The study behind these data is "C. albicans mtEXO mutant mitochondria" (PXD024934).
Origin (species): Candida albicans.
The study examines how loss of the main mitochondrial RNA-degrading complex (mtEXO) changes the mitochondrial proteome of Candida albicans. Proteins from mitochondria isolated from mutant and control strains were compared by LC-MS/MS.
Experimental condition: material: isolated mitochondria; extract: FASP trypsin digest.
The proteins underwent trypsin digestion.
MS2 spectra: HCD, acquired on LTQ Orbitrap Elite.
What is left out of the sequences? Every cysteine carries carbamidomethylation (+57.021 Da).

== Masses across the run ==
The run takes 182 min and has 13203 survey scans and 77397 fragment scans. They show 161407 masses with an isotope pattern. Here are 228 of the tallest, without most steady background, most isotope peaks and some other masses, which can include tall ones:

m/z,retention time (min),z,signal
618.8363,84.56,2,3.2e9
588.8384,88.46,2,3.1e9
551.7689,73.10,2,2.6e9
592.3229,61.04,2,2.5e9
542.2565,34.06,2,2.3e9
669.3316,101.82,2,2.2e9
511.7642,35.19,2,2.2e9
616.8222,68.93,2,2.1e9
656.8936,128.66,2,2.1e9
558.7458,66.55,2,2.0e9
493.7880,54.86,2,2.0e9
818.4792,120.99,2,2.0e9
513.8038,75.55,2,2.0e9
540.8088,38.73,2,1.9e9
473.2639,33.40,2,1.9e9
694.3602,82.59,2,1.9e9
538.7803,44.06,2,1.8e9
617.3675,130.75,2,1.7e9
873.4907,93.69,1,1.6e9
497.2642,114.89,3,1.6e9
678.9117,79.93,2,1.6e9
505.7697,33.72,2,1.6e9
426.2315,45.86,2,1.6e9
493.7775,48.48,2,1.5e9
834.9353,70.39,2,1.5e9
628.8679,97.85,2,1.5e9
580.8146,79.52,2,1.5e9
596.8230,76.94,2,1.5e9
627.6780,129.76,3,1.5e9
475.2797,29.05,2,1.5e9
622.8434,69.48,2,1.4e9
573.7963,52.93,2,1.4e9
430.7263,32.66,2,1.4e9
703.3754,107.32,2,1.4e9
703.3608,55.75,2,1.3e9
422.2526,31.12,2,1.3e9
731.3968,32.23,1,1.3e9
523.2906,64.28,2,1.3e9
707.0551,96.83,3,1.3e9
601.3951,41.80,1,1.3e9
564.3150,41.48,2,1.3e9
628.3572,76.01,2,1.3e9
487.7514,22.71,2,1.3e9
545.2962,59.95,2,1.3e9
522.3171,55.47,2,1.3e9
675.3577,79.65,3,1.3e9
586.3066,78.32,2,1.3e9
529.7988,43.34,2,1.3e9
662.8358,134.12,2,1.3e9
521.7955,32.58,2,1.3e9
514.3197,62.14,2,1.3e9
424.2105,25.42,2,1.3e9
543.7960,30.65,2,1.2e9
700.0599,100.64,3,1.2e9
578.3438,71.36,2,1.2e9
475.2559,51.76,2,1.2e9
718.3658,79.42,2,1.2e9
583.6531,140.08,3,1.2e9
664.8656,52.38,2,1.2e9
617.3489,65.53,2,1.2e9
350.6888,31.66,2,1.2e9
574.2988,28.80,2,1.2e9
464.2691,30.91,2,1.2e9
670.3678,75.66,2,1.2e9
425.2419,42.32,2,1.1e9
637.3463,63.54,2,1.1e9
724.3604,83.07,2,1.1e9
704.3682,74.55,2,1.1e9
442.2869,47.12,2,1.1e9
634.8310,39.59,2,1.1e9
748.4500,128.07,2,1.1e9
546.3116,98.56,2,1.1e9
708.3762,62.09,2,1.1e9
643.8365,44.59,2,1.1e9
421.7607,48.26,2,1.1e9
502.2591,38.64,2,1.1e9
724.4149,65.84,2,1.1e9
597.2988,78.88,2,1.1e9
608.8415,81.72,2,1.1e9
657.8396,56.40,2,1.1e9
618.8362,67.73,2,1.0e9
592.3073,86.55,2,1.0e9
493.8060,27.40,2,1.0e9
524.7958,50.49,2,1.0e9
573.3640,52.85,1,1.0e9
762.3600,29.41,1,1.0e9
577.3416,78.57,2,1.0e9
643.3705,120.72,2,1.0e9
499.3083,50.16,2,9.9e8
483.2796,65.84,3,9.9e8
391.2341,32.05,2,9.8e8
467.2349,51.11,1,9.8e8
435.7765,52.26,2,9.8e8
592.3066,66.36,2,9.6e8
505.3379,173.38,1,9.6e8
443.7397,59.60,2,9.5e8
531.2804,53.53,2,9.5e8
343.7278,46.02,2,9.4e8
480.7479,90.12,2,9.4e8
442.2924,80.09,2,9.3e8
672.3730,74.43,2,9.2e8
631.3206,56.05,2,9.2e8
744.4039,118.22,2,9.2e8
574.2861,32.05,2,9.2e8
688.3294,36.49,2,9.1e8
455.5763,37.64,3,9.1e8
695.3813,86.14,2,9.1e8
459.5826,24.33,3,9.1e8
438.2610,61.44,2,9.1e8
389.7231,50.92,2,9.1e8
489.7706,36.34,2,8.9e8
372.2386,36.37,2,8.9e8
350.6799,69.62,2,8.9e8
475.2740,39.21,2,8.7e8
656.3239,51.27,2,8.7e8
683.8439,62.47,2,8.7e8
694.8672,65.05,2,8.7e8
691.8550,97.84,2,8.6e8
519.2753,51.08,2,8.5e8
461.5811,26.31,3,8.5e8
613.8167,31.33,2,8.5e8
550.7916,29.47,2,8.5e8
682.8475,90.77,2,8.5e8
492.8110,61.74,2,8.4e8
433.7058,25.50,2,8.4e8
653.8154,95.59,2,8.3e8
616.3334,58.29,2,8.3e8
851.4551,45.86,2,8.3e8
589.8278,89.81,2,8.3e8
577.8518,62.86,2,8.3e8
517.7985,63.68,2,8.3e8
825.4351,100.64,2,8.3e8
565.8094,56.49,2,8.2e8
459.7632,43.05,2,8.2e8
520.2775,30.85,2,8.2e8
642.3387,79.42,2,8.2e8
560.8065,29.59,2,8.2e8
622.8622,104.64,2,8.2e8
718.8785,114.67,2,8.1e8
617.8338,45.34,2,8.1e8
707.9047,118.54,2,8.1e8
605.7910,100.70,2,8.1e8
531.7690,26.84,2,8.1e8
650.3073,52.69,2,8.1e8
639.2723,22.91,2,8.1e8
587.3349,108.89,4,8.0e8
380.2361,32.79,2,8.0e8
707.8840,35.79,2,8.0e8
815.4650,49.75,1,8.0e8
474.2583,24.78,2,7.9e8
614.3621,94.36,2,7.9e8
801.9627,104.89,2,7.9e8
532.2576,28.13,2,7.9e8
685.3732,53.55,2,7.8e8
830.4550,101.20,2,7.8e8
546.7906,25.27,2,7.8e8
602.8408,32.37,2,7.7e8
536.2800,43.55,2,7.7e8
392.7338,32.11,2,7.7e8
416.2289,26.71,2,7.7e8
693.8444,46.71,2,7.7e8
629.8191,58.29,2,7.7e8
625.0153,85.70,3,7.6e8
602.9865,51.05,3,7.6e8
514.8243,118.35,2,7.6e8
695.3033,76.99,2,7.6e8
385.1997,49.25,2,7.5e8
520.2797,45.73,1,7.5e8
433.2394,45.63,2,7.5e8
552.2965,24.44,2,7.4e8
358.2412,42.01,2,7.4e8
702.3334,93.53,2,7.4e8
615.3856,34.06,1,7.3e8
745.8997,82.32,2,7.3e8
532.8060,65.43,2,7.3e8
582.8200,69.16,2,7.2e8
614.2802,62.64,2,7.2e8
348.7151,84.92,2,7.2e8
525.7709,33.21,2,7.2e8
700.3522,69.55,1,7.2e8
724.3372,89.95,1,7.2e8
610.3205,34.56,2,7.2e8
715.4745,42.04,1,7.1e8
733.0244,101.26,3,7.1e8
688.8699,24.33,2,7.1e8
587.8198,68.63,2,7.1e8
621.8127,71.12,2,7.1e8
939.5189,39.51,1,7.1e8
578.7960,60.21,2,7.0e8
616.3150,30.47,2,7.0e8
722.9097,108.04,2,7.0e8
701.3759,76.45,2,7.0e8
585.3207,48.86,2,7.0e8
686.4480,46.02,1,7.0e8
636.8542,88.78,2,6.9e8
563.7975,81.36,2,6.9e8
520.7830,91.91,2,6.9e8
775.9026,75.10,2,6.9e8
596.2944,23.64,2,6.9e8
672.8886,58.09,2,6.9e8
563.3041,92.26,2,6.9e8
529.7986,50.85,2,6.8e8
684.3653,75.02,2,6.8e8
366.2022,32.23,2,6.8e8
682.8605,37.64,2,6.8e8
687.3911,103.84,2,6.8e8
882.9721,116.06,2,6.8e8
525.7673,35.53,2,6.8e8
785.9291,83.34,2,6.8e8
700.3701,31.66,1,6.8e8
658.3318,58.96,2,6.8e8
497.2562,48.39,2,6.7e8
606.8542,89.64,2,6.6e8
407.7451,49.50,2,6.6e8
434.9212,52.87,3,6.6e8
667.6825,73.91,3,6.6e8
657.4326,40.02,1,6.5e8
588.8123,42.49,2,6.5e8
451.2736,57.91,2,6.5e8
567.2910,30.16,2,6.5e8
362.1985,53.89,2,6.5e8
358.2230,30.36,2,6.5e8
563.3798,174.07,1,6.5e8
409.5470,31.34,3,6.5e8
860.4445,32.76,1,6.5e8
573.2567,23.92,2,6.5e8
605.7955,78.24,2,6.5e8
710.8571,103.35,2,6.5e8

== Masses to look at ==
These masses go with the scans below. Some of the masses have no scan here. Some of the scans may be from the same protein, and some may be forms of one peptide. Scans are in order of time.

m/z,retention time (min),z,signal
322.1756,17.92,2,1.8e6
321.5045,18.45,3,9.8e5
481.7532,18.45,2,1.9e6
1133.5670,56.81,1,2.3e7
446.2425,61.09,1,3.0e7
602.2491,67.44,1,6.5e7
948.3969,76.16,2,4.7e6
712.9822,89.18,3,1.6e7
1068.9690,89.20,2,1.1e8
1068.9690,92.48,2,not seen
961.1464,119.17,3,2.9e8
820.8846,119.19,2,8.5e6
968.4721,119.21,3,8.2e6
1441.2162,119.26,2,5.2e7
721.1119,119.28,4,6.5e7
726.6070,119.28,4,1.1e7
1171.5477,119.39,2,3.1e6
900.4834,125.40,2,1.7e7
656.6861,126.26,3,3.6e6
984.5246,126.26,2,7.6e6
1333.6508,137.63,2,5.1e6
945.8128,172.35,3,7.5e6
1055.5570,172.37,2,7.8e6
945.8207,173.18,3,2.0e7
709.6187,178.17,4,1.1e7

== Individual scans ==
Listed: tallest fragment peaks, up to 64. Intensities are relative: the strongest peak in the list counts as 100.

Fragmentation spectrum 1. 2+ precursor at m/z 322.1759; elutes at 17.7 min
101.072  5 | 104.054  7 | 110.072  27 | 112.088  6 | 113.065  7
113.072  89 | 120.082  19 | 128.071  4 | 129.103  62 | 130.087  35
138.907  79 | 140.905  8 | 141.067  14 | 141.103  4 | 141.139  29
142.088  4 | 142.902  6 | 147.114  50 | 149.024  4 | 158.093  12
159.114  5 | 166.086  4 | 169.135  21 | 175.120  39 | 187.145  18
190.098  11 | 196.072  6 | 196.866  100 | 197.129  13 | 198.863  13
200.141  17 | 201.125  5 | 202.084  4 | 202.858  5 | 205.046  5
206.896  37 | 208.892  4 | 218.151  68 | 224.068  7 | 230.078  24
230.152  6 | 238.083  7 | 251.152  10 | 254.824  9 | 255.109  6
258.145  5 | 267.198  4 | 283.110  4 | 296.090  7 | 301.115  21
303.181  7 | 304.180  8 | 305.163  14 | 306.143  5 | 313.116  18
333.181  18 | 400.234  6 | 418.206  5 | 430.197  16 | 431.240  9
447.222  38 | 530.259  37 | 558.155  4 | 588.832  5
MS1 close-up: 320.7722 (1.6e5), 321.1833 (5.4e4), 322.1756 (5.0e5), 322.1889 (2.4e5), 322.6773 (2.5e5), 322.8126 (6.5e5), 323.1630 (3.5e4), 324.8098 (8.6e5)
Candidate: no peptide assigned

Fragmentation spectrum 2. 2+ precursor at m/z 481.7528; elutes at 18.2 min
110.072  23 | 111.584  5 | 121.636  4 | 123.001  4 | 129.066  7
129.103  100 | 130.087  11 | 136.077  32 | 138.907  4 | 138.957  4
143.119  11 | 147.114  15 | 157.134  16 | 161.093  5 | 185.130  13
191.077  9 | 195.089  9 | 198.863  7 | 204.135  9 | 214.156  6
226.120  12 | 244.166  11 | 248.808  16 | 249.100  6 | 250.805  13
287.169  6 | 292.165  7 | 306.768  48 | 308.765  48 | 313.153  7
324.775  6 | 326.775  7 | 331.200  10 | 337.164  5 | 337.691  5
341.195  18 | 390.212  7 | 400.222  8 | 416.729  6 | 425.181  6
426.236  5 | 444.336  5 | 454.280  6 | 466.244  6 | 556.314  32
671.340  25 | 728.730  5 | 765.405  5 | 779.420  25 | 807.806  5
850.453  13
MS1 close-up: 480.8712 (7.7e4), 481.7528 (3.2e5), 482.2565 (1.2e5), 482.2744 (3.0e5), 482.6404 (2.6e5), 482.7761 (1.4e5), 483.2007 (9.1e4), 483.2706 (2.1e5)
Candidate: YKDPQSPK - 0.99
Source protein: Lipid-binding protein (PIL1, A0A1D8PDD1)
Explained peaks:
y1-H2O: 129.10
y1-NH3: 130.09
imm Y: 136.08
y1: 147.11
y2: 244.17
b2: 292.17
PQS internal: 313.15
y3: 331.20
y7++: 400.22
y5: 556.31
y6: 671.34
Apparently also in the isolation window: IASTHIGHK (2+), giving b2 185.13, y3 341.20, y4 454.28, y7 779.42, y8 850.45

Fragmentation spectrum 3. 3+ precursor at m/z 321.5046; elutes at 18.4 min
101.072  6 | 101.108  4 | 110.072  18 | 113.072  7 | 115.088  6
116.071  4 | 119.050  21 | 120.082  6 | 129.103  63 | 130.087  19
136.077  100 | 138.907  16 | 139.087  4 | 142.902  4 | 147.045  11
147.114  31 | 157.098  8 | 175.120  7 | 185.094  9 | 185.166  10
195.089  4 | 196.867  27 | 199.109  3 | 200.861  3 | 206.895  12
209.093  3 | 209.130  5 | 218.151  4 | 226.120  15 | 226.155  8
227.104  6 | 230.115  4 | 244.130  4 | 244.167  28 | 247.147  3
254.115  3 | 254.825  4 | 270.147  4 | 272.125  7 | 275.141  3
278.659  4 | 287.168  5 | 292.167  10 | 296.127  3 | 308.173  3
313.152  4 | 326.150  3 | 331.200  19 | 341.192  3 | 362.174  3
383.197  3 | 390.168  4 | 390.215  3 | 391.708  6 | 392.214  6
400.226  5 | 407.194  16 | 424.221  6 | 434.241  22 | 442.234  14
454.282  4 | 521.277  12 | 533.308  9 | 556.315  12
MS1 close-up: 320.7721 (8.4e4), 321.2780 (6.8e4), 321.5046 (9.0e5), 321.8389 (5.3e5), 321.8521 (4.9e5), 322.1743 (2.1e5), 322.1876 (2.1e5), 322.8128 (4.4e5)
The same neutral mass as scan 2, in a different charge state and at about the same time. Shared peaks include that scan's b2, y1, y2, y3, y5 and y7++.
Candidate: YKDPQSPK - 0.99
Source protein: Lipid-binding protein (PIL1, A0A1D8PDD1)
Explained peaks:
imm Q: 101.07
imm K: 101.11
y1-H2O: 129.10
y1-NH3: 130.09
imm Y: 136.08
y1: 147.11
y3-H2O++: 157.10
SP internal: 185.09
PQ internal: 226.12
y2-H2O: 226.16
KD internal: 244.13
y2: 244.17
y5-NH3++: 270.15
b2-NH3: 275.14
y5++: 278.66
b2: 292.17
PQS internal: 313.15
y3: 331.20
b3-NH3: 390.17
y7-NH3++: 391.71
y7++: 400.23
b3: 407.19
y4-NH3: 442.23
y5: 556.32

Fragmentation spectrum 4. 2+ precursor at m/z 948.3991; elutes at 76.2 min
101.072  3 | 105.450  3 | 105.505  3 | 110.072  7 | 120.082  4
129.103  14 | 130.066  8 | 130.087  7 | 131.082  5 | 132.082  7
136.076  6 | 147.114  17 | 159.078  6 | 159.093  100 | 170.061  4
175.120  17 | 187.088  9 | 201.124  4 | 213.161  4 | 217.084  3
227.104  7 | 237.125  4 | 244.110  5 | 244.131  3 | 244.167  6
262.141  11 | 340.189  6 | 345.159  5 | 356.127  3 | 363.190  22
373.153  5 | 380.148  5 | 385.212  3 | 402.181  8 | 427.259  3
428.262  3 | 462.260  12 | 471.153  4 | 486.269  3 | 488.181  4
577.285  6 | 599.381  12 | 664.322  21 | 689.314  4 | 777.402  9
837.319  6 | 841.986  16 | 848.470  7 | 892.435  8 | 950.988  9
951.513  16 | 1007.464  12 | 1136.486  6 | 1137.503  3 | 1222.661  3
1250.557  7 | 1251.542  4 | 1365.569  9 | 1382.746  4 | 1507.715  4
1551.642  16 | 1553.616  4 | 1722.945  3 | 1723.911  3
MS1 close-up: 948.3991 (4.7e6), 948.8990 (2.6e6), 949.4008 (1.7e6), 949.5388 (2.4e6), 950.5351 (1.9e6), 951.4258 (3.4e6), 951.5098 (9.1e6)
Candidate: SAWGEDNEDDISDVTDK - 0.99
Source protein: Lipid-binding protein (PIL1, A0A1D8PDD1)
Explained peaks:
y1-H2O: 129.10
y1-NH3: 130.09
a2: 131.08
y1: 147.11
b2: 159.08
imm W: 159.09
IS internal: 201.12
TD internal: 217.08
WG internal: 244.11
y2-H2O: 244.13
y2: 262.14
b3: 345.16
y3: 363.19
WGE internal: 373.15
b4: 402.18
y4: 462.26
WGED internal: 488.18
y5: 577.29
y6: 664.32
y7: 777.40
y8: 892.44
y9: 1007.46
y11: 1250.56
y12: 1365.57
y14: 1551.64

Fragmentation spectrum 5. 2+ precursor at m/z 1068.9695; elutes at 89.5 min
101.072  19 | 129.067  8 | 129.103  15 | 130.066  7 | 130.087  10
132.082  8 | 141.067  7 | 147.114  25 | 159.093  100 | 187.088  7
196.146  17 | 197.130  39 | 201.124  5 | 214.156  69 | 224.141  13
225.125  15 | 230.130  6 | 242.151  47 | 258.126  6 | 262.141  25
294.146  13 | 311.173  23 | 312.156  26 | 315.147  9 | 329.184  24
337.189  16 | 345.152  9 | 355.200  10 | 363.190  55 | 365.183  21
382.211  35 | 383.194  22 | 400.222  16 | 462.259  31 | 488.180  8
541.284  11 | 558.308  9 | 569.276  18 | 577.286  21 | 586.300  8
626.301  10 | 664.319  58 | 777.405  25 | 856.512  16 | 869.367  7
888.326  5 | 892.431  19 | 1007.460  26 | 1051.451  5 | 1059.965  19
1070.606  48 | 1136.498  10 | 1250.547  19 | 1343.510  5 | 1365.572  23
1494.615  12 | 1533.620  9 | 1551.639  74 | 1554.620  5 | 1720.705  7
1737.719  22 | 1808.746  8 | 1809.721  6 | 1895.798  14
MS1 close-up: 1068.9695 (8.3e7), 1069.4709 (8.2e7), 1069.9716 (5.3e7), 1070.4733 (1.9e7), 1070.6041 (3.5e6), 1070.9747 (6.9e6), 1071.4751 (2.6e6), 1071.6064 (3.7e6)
Relative to scan 4, this peptide measures about 241.14 Da heavier. Shared peaks include scan 4's y5, y6, y7, y8, y9, y11, y12 and y14. Moved by the same mass: that scan's b2 to 400.22 (b4 here), b3 to 586.30 (b5 here).
Candidate: QLSAWGEDNEDDISDVTDK - 0.99
Source protein: Lipid-binding protein (PIL1, A0A1D8PDD1)
Explained peaks:
a1: 101.07
y1-H2O: 129.10
y1-NH3: 130.09
y1: 147.11
imm W: 159.09
LS internal: 201.12
a2: 214.16
b2-H2O: 224.14
b2-NH3: 225.13
AW-CO internal: 230.13
b2: 242.15
AW internal: 258.13
y2: 262.14
b3-H2O: 311.17
b3-NH3: 312.16
AWG internal: 315.15
b3: 329.18
y3: 363.19
b4-H2O: 382.21
b4-NH3: 383.19
b4: 400.22
y4: 462.26
WGED internal: 488.18
a5: 558.31
b5-NH3: 569.28
y5: 577.29
b5: 586.30
b6-NH3: 626.30
y6: 664.32
y7: 777.41
y15++: 869.37
y8: 892.43
y9: 1007.46
prec-H2O++: 1059.97
y10: 1136.50
y11: 1250.55
b12-NH3: 1343.51
y12: 1365.57
y13: 1494.62
y14-H2O: 1533.62
y14: 1551.64
y15-NH3: 1720.71
y15: 1737.72
y16: 1808.75
y17: 1895.80

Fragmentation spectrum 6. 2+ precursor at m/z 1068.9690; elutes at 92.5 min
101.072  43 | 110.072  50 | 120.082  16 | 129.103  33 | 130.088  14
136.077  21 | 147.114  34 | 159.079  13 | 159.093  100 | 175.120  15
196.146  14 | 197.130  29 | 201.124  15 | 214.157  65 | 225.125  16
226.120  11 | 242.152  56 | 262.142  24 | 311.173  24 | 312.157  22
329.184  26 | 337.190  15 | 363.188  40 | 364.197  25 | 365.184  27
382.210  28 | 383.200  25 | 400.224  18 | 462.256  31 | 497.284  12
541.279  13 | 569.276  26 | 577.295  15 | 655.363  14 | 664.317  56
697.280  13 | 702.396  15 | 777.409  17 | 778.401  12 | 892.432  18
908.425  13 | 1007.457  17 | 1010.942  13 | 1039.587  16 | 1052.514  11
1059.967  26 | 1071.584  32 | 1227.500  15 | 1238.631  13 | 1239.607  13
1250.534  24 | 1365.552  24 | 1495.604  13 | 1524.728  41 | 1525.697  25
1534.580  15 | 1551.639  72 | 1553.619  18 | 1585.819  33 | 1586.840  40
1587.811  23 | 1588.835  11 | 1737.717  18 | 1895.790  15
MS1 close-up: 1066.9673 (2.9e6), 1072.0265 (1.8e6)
The same precursor as scan 5, but 3 min later. Recurring here: scan 5's y7, y8, y9, y11, y12, y14, y15 and y17.
Candidate: QLSAWGEDNEDDISDVTDK - 0.99
Source protein: Lipid-binding protein (PIL1, A0A1D8PDD1)
Explained peaks:
a1: 101.07
y1-H2O: 129.10
y1-NH3: 130.09
y1: 147.11
SA internal: 159.08
imm W: 159.09
LS internal: 201.12
a2: 214.16
b2-NH3: 225.13
b2: 242.15
y2: 262.14
b3-H2O: 311.17
b3-NH3: 312.16
b3: 329.18
y3: 363.19
b4-H2O: 382.21
b4-NH3: 383.20
b4: 400.22
y4: 462.26
b5-NH3: 569.28
y5: 577.30
y6: 664.32
y7: 777.41
y8: 892.43
y9: 1007.46
prec-H2O++: 1059.97
b11-H2O: 1227.50
y11: 1250.53
y12: 1365.55
y14: 1551.64
y15: 1737.72
y17: 1895.79

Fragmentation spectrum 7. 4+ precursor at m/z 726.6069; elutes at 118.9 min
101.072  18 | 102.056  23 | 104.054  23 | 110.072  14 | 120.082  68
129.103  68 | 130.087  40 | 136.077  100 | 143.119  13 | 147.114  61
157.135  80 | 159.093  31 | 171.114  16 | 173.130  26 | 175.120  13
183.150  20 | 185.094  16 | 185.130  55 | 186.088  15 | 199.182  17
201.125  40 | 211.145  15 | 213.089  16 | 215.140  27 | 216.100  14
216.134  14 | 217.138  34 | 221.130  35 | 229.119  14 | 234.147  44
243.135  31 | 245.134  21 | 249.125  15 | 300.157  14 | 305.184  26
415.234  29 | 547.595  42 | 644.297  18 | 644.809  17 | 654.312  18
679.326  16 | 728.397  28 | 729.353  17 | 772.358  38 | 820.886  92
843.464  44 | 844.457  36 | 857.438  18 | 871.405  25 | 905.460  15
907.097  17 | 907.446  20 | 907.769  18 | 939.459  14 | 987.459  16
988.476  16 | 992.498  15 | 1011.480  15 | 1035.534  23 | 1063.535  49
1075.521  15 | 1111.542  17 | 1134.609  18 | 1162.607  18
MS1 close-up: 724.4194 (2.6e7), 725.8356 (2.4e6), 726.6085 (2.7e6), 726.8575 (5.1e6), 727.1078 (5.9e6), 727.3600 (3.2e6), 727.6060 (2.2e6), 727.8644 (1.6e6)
Candidate: ALLELLDDSAVTPGETRPAYDGYEASK with a sodium ion in place of a proton (+21.982 Da) (unlocalised) - 0.40 / something unlisted - 0.60
Source protein: Lipid-binding protein (PIL1, A0A1D8PDD1), if the peptide is right
Explained peaks:
imm E: 102.06
y1-H2O: 129.10
y1-NH3: 130.09
imm Y: 136.08
AV-CO internal: 143.12
y1: 147.11
a2: 157.14
AV internal: 171.11
VT-CO internal: 173.13
b2: 185.13
VT internal: 201.13
LE-CO internal: 215.14
y2-H2O: 216.13
y2: 234.15
LE internal: 243.14
y3: 305.18
y15+++: 547.60
y6: 654.31
y12++: 679.33
y14++: 772.36
y15++: 820.89
y16++: 871.41
b8: 905.46
y25+++: 907.10
b9: 992.50
a10: 1035.53
b10: 1063.54
a11: 1134.61
b11: 1162.61

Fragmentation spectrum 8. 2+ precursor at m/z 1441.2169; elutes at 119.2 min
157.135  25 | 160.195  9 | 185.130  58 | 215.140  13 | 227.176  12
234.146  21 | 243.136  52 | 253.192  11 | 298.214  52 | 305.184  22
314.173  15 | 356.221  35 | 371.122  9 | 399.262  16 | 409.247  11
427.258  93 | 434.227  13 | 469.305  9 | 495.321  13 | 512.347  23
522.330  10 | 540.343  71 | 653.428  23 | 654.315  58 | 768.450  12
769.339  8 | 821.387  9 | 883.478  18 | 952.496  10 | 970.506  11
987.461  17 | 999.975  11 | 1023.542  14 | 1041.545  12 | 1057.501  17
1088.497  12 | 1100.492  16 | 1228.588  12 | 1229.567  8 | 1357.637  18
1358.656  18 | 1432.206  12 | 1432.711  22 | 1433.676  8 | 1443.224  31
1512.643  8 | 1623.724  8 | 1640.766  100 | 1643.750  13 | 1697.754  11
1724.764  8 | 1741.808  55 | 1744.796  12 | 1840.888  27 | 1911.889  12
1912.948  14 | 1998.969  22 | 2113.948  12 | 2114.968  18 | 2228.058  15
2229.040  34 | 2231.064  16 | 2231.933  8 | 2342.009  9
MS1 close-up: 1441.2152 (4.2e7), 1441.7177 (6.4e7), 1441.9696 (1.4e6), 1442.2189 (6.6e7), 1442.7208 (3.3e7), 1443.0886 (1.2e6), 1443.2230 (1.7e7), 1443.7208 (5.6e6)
Candidate: ALLELLDDSAVTPGETRPAYDGYEASK - 0.99
Source protein: Lipid-binding protein (PIL1, A0A1D8PDD1)
Explained peaks:
a2: 157.14
b2: 185.13
LE-CO internal: 215.14
LL internal: 227.18
y2: 234.15
LE internal: 243.14
b3: 298.21
y3: 305.18
LLE internal: 356.22
a4: 399.26
b4-H2O: 409.25
b4: 427.26
y4: 434.23
LLEL internal: 469.31
a5: 512.35
b5-H2O: 522.33
b5: 540.34
b6: 653.43
y6: 654.32
b7: 768.45
y7: 769.34
b8: 883.48
b9-H2O: 952.50
b9: 970.51
y19++: 999.98
b10-H2O: 1023.54
b10: 1041.55
y20++: 1057.50
y10: 1100.49
y12: 1357.64
prec-H2O++: 1432.21
prec-NH3++: 1432.71
y15-NH3: 1623.72
y15: 1640.77
y16-NH3: 1724.76
y16: 1741.81
y17: 1840.89
y18: 1911.89
y19: 1998.97
y20: 2113.95
y20 iso1: 2114.97
y21: 2229.04

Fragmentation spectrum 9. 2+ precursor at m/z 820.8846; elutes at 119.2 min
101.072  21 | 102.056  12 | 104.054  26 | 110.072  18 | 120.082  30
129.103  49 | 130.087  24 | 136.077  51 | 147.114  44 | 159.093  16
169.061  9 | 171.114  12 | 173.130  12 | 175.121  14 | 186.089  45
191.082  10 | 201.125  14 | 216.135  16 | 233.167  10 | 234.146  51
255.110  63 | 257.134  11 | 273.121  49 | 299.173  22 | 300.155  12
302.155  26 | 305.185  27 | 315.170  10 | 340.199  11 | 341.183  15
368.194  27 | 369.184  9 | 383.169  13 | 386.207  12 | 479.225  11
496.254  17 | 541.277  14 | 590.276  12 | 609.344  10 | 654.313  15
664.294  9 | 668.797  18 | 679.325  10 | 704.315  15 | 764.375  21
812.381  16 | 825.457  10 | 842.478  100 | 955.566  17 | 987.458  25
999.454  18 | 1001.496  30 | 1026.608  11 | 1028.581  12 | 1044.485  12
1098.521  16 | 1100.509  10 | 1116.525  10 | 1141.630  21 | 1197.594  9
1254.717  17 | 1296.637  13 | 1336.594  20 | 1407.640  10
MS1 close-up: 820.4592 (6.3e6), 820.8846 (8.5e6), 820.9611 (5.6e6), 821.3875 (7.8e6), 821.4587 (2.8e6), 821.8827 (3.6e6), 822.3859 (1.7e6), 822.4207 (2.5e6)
Against scan 8, this peptide measures about 1240.66 Da lighter. Recurring here: that scan's y2, y3, y6 and y10.
Candidate: PGETRPAYDGYEASK - 0.99
Source protein: Lipid-binding protein (PIL1, A0A1D8PDD1)
Explained peaks:
imm E: 102.06
y1-H2O: 129.10
y1-NH3: 130.09
imm Y: 136.08
y1: 147.11
y2-H2O: 216.14
y2: 234.15
y3: 305.19
b5: 541.28
y6: 654.31
b12++: 668.80
y12++: 679.33
b13++: 704.32
prec-NH3++: 812.38
b9: 987.46
b10: 1044.49
y10: 1100.51
b12: 1336.59
b13: 1407.64

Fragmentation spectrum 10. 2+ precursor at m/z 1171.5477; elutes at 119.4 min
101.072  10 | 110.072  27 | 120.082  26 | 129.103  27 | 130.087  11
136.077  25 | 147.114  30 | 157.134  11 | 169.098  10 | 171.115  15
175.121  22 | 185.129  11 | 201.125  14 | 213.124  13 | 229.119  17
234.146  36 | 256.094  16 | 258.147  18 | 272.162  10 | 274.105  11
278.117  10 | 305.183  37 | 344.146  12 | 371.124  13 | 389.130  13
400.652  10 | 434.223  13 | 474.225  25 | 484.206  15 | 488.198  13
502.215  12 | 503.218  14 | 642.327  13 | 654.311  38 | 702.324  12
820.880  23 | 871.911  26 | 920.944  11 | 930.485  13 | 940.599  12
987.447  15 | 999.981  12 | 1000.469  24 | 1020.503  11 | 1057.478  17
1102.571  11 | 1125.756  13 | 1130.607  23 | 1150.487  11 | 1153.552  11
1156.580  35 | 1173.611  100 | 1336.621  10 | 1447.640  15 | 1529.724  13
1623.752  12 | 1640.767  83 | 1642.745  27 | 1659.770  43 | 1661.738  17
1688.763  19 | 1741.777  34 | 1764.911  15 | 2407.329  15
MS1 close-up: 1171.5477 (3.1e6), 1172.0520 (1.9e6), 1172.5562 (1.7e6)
Against scan 8, this peptide measures about 539.34 Da lighter. Recurring here: that scan's y2, y3, y4, y6, y15, y16, y19++ and y20++. Shifted by that mass: scan 8's b8 to 344.15 (b3 here), b10 to 502.22 (b5 here).
Candidate: LDDSAVTPGETRPAYDGYEASK - 0.90
Source protein: Lipid-binding protein (PIL1, A0A1D8PDD1)
Explained peaks:
y1-H2O: 129.10
y1-NH3: 130.09
imm Y: 136.08
y1: 147.11
a2: 201.13
b2: 229.12
y2: 234.15
DSA-H2O internal: 256.09
SAV internal: 258.15
AVT internal: 272.16
DSA internal: 274.11
y3: 305.18
b3: 344.15
DDSA internal: 389.13
y4: 434.22
b5-H2O: 484.21
b5: 502.22
y6: 654.31
b7: 702.32
y15++: 820.88
y17++: 920.94
y19++: 999.98
y20++: 1057.48
y15-NH3: 1623.75
y15: 1640.77
b16: 1688.76
y16: 1741.78

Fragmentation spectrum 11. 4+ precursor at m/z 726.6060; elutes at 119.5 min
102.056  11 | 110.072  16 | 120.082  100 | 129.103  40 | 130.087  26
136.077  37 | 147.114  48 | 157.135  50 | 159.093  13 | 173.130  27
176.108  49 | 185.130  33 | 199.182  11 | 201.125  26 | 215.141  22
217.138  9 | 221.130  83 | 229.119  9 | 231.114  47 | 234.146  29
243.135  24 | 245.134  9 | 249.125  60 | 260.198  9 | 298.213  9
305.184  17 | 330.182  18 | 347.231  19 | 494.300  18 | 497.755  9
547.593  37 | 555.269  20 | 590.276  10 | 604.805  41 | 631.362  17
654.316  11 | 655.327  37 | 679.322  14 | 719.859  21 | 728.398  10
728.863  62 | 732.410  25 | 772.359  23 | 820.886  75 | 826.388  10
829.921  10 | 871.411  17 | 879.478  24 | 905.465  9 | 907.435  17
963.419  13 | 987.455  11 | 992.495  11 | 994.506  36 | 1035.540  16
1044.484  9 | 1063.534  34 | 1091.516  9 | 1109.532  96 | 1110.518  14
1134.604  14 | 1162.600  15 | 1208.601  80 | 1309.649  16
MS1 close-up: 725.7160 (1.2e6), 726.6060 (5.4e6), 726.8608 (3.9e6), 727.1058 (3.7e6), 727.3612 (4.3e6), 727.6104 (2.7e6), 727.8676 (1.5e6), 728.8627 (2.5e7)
Relative to scan 8, the neutral mass is about 21.98 Da heavier. The peaks in common include scan 8's b2, b3, y2, y3 and y6. Shifted by that mass: scan 8's b8 to 905.47, b9 to 992.50, b10 to 1063.53.
Candidate: ALLELLDDSAVTPGETRPAYDGYEASK with a sodium ion in place of a proton (+21.982 Da); the site is not settled - 0.90
Source protein: Lipid-binding protein (PIL1, A0A1D8PDD1)
Explained peaks:
imm E: 102.06
y1-H2O: 129.10
y1-NH3: 130.09
imm Y: 136.08
y1: 147.11
a2: 157.14
b2: 185.13
y2: 234.15
b3: 298.21
y3: 305.18
y15+++: 547.59
y6: 654.32
y12++: 679.32
y14++: 772.36
y15++: 820.89
y23+++: 826.39
y16++: 871.41
b8: 905.47
b9: 992.50
a10: 1035.54
b10: 1063.53
a11: 1134.60
b11: 1162.60

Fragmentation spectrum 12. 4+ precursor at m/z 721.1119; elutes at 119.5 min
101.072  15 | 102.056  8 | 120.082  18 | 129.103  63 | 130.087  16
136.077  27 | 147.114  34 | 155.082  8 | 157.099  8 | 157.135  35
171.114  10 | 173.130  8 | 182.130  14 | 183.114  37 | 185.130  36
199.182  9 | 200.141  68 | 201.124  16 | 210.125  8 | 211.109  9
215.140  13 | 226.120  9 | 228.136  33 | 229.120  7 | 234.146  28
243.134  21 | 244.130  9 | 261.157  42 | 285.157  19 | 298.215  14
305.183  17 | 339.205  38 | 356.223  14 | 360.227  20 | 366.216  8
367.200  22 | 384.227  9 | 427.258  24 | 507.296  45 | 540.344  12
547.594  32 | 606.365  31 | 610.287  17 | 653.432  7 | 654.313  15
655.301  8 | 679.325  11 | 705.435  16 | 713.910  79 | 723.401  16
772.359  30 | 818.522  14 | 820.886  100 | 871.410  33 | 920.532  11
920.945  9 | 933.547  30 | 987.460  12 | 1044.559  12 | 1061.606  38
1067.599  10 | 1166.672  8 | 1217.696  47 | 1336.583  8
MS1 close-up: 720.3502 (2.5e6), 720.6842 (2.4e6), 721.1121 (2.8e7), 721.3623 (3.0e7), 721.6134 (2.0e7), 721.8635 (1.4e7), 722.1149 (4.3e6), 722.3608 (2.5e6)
The same neutral mass as scan 8, at another charge and at about the same time. Recurring here: that scan's b2, b3, b4, b5, b6, y2, y3 and y6.
Candidate: ALLELLDDSAVTPGETRPAYDGYEASK - 0.99
Source protein: Lipid-binding protein (PIL1, A0A1D8PDD1)
Explained peaks:
imm E: 102.06
y1-H2O: 129.10
y1-NH3: 130.09
imm Y: 136.08
y1: 147.11
a2: 157.14
b2: 185.13
y2: 234.15
b3: 298.22
y3: 305.18
LLE internal: 356.22
b4: 427.26
b5: 540.34
y15+++: 547.59
b6: 653.43
y6: 654.31
y12++: 679.33
y14++: 772.36
y15++: 820.89
y16++: 871.41
y17++: 920.95

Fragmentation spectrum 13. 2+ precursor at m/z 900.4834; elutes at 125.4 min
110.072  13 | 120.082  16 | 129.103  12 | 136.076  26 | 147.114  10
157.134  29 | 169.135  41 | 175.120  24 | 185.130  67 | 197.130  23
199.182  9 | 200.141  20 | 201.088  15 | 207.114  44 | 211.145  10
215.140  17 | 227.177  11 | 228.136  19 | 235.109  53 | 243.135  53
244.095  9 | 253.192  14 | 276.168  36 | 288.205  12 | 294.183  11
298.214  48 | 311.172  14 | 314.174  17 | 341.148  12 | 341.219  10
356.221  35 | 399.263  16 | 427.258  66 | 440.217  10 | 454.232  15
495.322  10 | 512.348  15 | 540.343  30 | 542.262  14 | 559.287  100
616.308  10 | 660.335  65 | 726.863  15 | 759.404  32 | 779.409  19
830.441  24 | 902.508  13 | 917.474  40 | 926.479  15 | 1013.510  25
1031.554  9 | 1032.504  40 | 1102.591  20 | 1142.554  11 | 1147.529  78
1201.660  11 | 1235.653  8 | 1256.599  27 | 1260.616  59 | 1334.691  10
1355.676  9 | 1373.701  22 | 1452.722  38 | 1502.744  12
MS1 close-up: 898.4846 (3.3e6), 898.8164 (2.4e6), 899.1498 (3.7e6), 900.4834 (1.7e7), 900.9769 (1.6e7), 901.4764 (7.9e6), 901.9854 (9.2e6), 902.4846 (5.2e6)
Compared with scan 12, this peptide measures about 1081.47 Da lighter. Recurring here: scan 12's b2, b3, b4 and b5.
Candidate: ALLELLDDSAVTPGETR - 0.90
Source protein: Lipid-binding protein (PIL1, A0A1D8PDD1)
Explained peaks:
a2: 157.13
y1: 175.12
b2: 185.13
LL-CO internal: 199.18
LE-CO internal: 215.14
LL internal: 227.18
LE internal: 243.14
y2: 276.17
b3: 298.21
LLE internal: 356.22
a4: 399.26
b4: 427.26
a5: 512.35
b5: 540.34
y5-NH3: 542.26
y5: 559.29
y6: 660.34
y7: 759.40
y8: 830.44
y9: 917.47
y10: 1032.50
y11: 1147.53
y12: 1260.62
y13: 1373.70
y14: 1502.74

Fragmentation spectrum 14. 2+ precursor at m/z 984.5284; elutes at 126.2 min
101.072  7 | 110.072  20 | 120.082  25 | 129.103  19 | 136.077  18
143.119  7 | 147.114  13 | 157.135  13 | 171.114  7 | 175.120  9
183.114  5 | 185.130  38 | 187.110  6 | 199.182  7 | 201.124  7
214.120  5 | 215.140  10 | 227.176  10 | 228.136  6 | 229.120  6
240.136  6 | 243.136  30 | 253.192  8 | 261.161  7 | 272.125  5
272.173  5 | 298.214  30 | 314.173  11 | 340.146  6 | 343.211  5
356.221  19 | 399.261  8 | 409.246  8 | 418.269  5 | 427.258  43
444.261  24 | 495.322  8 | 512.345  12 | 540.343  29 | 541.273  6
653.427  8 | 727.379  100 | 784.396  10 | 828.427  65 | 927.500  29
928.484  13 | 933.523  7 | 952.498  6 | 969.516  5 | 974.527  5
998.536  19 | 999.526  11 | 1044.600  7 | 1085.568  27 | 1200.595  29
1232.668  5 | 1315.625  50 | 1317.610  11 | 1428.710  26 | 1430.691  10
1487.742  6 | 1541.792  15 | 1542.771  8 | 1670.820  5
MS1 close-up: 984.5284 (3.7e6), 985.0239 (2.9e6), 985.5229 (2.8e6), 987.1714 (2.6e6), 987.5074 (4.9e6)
Against scan 13, this peptide measures about 168.09 Da heavier. The peaks in common include that scan's b2, b3, b4 and b5. Moved by the same mass: that scan's y1 to 343.21 (y3 here), y2 to 444.26 (y4 here), y5 to 727.38 (y7 here), y6 to 828.43 (y8 here), y7 to 927.50 (y9 here).
Candidate: ALLELLDDSAVTPGETRPA - 0.99
Source protein: Lipid-binding protein (PIL1, A0A1D8PDD1)
Explained peaks:
AV-CO internal: 143.12
a2: 157.14
AV internal: 171.11
VT-H2O internal: 183.11
b2: 185.13
y2: 187.11
LL-CO internal: 199.18
VT internal: 201.12
LE-CO internal: 215.14
LL internal: 227.18
LD internal: 229.12
LE internal: 243.14
b3: 298.21
y3: 343.21
LLE internal: 356.22
a4: 399.26
b4-H2O: 409.25
b4: 427.26
y4: 444.26
a5: 512.35
b5: 540.34
PGETR internal: 541.27
b6: 653.43
y7: 727.38
y8: 828.43
y9: 927.50
b9-H2O: 952.50
y10: 998.54
y11: 1085.57
y12: 1200.60
y13: 1315.63
y14: 1428.71
y15: 1541.79
y16: 1670.82

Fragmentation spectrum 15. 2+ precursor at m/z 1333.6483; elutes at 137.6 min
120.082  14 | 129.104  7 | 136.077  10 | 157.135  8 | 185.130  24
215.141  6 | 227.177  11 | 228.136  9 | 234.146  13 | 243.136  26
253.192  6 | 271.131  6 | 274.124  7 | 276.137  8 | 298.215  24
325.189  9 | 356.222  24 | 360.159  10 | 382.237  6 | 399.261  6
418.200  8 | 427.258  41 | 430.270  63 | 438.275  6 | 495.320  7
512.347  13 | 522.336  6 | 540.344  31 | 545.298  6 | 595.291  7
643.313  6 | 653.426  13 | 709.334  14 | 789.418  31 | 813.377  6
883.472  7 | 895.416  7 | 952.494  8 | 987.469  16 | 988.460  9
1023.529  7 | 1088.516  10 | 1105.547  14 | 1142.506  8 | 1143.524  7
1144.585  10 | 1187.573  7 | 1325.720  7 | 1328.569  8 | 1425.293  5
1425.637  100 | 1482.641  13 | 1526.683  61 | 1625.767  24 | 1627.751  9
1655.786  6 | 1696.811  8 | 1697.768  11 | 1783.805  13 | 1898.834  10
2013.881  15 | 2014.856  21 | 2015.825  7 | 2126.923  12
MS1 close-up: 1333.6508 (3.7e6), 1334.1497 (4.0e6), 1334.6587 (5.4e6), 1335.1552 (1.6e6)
Relative to scan 12, the neutral mass is about 215.14 Da lighter. The peaks in common include that scan's b2, b3, b4, b5 and b6. Shifted by that mass, divided by the ion's charge: scan 12's y17++ to 813.38 (y15++ here).
Candidate: ALLELLDDSAVTPGETRPAYDGYEA - 0.99
Source protein: Lipid-binding protein (PIL1, A0A1D8PDD1)
Explained peaks:
imm Y: 136.08
a2: 157.14
b2: 185.13
LE-CO internal: 215.14
LL internal: 227.18
LE internal: 243.14
b3: 298.22
LLE internal: 356.22
a4: 399.26
b4: 427.26
a5: 512.35
b5-H2O: 522.34
b5: 540.34
b6: 653.43
y15++: 813.38
b8: 883.47
b9-H2O: 952.49
b10-H2O: 1023.53
b21-H2O++: 1105.55
y10: 1142.51
y12: 1328.57
y13: 1425.64
y14: 1526.68
y15: 1625.77
y16: 1696.81
y17: 1783.81
y18: 1898.83
y19: 2013.88
y20: 2126.92

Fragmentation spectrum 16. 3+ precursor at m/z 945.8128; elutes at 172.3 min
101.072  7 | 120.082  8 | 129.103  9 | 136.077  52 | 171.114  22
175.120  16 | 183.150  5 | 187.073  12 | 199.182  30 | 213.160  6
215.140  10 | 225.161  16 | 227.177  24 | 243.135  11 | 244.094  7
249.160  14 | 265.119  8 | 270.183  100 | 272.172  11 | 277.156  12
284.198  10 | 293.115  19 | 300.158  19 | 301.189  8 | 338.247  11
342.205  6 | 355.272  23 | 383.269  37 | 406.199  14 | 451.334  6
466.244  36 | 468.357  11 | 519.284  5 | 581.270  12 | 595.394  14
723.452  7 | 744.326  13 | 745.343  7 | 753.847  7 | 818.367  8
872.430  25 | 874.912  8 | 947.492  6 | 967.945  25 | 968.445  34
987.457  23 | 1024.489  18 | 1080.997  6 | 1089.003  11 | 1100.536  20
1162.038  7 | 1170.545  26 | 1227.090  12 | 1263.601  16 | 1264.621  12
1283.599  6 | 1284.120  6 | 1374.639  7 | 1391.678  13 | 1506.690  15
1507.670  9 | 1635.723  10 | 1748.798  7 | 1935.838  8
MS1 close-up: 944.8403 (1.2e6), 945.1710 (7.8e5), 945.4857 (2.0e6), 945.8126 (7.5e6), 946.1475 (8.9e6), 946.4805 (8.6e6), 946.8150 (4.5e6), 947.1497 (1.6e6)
Candidate: LGVLIYEIGELEDQYIDKYDQYR - 0.99
Source protein: Lipid-binding protein (PIL1, A0A1D8PDD1)
Explained peaks:
imm Q: 101.07
imm Y: 136.08
b2: 171.11
y1: 175.12
GE internal: 187.07
LI-CO internal: 199.18
VL internal: 213.16
EI-CO internal: 215.14
LI internal: 227.18
EI internal: 243.14
DQ internal: 244.09
IY-CO internal: 249.16
YE-CO internal: 265.12
b3: 270.18
IY internal: 277.16
YE internal: 293.12
EIG internal: 300.16
a4: 355.27
b4: 383.27
IYE internal: 406.20
y3: 466.24
LIYE internal: 519.28
y4: 581.27
y5: 744.33
y11-NH3++: 745.34
y11++: 753.85
y12++: 818.37
y6: 872.43
y13++: 874.91
y15++: 967.95
y15++ iso1: 968.45
y7: 987.46
y16++: 1024.49
y17++: 1089.00
y8: 1100.54
y18-NH3++: 1162.04
y18++: 1170.55
y19++: 1227.09
y9: 1263.60
y10-NH3: 1374.64
y10: 1391.68
y11: 1506.69
y12: 1635.72
y13: 1748.80

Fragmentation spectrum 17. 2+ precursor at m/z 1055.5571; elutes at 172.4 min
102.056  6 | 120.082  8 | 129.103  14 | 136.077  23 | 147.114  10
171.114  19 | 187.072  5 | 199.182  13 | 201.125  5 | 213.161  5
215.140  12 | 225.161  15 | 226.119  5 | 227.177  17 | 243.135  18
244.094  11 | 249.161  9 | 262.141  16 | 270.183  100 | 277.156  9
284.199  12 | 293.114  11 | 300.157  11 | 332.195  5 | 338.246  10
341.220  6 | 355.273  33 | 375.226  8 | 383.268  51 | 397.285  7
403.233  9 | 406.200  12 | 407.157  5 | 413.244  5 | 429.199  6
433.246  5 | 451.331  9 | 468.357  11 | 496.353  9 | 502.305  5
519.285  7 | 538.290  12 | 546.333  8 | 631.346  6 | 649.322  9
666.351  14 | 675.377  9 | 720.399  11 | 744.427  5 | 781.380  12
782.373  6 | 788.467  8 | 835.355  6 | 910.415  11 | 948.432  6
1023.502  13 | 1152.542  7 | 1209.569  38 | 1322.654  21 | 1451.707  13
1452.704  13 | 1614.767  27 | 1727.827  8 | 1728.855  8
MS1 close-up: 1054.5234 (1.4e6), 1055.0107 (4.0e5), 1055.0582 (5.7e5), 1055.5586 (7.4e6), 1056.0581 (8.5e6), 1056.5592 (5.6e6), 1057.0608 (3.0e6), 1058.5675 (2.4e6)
Against scan 16, the neutral mass is about 725.32 Da lighter. Shared peaks include that scan's b2, b3 and b4. Shifted by that mass: scan 16's y6 to 147.11 (y1 here), y7 to 262.14 (y2 here), y8 to 375.23 (y3 here), y9 to 538.29 (y4 here), y10 to 666.35 (y5 here).
Candidate: LGVLIYEIGELEDQYIDK - 0.99
Source protein: Lipid-binding protein (PIL1, A0A1D8PDD1)
Explained peaks:
imm E: 102.06
y1-H2O: 129.10
imm Y: 136.08
y1: 147.11
b2: 171.11
GE internal: 187.07
LI-CO internal: 199.18
VL internal: 213.16
EI-CO internal: 215.14
LI internal: 227.18
EI internal: 243.14
DQ internal: 244.09
IY-CO internal: 249.16
y2: 262.14
b3: 270.18
IY internal: 277.16
YE internal: 293.11
EIG internal: 300.16
a4: 355.27
y3: 375.23
b4: 383.27
IYE internal: 406.20
DQY internal: 407.16
IGEL internal: 413.24
EIGE internal: 429.20
a5: 468.36
b5: 496.35
LIYE internal: 519.29
y4: 538.29
y5-NH3: 649.32
y5: 666.35
y6: 781.38
b7: 788.47
y7: 910.42
y8: 1023.50
y9: 1152.54
y10: 1209.57
y11: 1322.65
y12: 1451.71
y12 iso1: 1452.70
y13: 1614.77

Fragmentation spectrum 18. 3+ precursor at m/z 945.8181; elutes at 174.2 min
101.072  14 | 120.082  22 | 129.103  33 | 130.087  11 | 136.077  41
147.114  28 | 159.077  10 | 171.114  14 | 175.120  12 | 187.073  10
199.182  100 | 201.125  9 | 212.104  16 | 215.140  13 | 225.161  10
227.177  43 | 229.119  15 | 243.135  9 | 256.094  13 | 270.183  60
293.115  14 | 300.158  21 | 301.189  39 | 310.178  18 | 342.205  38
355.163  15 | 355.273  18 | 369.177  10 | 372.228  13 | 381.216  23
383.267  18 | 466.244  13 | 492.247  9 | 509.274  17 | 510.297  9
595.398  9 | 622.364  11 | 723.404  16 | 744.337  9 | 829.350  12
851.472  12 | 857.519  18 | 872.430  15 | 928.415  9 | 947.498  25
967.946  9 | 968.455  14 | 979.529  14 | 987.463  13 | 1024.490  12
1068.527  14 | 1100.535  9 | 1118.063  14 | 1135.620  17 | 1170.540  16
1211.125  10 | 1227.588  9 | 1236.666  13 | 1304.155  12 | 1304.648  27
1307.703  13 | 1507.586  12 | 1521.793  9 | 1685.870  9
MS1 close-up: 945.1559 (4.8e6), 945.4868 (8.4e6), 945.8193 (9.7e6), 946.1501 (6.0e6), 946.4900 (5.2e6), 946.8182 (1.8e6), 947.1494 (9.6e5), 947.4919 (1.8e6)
The same precursor as scan 16, but 2 min later. Shared peaks include that scan's y3, y5, y6, y7, y8, y15++, y16++ and y18++.
Candidate: LGVLIYEIGELEDQYIDKYDQYR - 0.90
Source protein: Lipid-binding protein (PIL1, A0A1D8PDD1)
Explained peaks:
imm Q: 101.07
imm Y: 136.08
b2: 171.11
y1: 175.12
b3: 270.18
EIG internal: 300.16
a4: 355.27
b4: 383.27
y3: 466.24
y5: 744.34
y6: 872.43
y15++: 967.95
y15++ iso1: 968.46
y7: 987.46
y16++: 1024.49
y8: 1100.54
y18++: 1170.54

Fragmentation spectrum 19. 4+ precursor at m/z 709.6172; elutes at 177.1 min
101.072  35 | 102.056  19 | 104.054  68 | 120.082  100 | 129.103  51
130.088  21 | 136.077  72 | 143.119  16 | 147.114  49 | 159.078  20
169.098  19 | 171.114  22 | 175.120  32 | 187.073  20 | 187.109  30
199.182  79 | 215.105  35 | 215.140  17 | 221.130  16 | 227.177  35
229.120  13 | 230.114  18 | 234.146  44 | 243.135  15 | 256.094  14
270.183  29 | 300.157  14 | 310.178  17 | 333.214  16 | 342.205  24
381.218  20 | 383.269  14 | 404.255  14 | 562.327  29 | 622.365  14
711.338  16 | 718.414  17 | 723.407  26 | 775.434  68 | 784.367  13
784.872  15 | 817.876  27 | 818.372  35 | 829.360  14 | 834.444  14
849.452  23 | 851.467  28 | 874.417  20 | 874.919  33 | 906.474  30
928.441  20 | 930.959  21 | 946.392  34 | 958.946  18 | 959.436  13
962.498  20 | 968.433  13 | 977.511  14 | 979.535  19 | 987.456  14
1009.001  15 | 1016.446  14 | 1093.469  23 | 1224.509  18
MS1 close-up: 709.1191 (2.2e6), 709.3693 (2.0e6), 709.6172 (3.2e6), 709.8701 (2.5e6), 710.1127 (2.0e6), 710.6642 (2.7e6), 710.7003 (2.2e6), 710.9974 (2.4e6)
The same neutral mass as scan 18, at another charge, but 3 min later. Shared peaks include that scan's b2, b3, b4, y1 and y7.
Candidate: LGVLIYEIGELEDQYIDKYDQYR - 0.90
Source protein: Lipid-binding protein (PIL1, A0A1D8PDD1)
Explained peaks:
imm Q: 101.07
imm E: 102.06
imm Y: 136.08
a2: 143.12
b2: 171.11
y1: 175.12
b3: 270.18
b4: 383.27
y12++: 818.37
y13++: 874.92
y15-H2O++: 958.95
y15-NH3++: 959.44
y7: 987.46

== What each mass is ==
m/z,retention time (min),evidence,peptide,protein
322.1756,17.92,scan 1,unknown,-
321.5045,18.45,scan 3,YKDPQSPK,PIL1
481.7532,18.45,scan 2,YKDPQSPK,PIL1
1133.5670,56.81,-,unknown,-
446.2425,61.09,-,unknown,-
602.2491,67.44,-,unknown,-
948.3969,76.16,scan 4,SAWGEDNEDDISDVTDK,PIL1
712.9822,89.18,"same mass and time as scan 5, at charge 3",QLSAWGEDNEDDISDVTDK,PIL1
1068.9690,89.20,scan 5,QLSAWGEDNEDDISDVTDK,PIL1
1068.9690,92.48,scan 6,QLSAWGEDNEDDISDVTDK,PIL1
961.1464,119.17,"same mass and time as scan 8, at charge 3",ALLELLDDSAVTPGETRPAYDGYEASK,PIL1
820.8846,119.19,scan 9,PGETRPAYDGYEASK,PIL1
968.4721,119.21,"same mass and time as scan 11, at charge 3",ALLELLDDSAVTPGETRPAYDGYEASK + a sodium ion in place of a proton (+21.982 Da) (site open),PIL1
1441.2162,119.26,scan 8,ALLELLDDSAVTPGETRPAYDGYEASK,PIL1
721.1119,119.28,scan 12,ALLELLDDSAVTPGETRPAYDGYEASK,PIL1
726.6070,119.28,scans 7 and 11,ALLELLDDSAVTPGETRPAYDGYEASK + a sodium ion in place of a proton (+21.982 Da) (site open),PIL1
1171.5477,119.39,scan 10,LDDSAVTPGETRPAYDGYEASK,PIL1
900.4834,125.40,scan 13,ALLELLDDSAVTPGETR,PIL1
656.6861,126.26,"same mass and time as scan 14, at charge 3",ALLELLDDSAVTPGETRPA,PIL1
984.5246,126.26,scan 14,ALLELLDDSAVTPGETRPA,PIL1
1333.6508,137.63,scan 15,ALLELLDDSAVTPGETRPAYDGYEA,PIL1
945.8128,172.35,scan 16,LGVLIYEIGELEDQYIDKYDQYR,PIL1
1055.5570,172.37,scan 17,LGVLIYEIGELEDQYIDK,PIL1
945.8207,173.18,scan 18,LGVLIYEIGELEDQYIDKYDQYR,PIL1
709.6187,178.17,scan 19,LGVLIYEIGELEDQYIDKYDQYR,PIL1

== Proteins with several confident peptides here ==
- Scans 2, 3, 4, 5, 6, 8, 9, 10, 11, 12, 13, 14, 15, 16, 17, 18 and 19: 11 peptides of Lipid-binding protein (PIL1, A0A1D8PDD1). These scans cover residues 85-126, 158-165 and 222-248 of its 308 residues. Scan 7 may belong here too.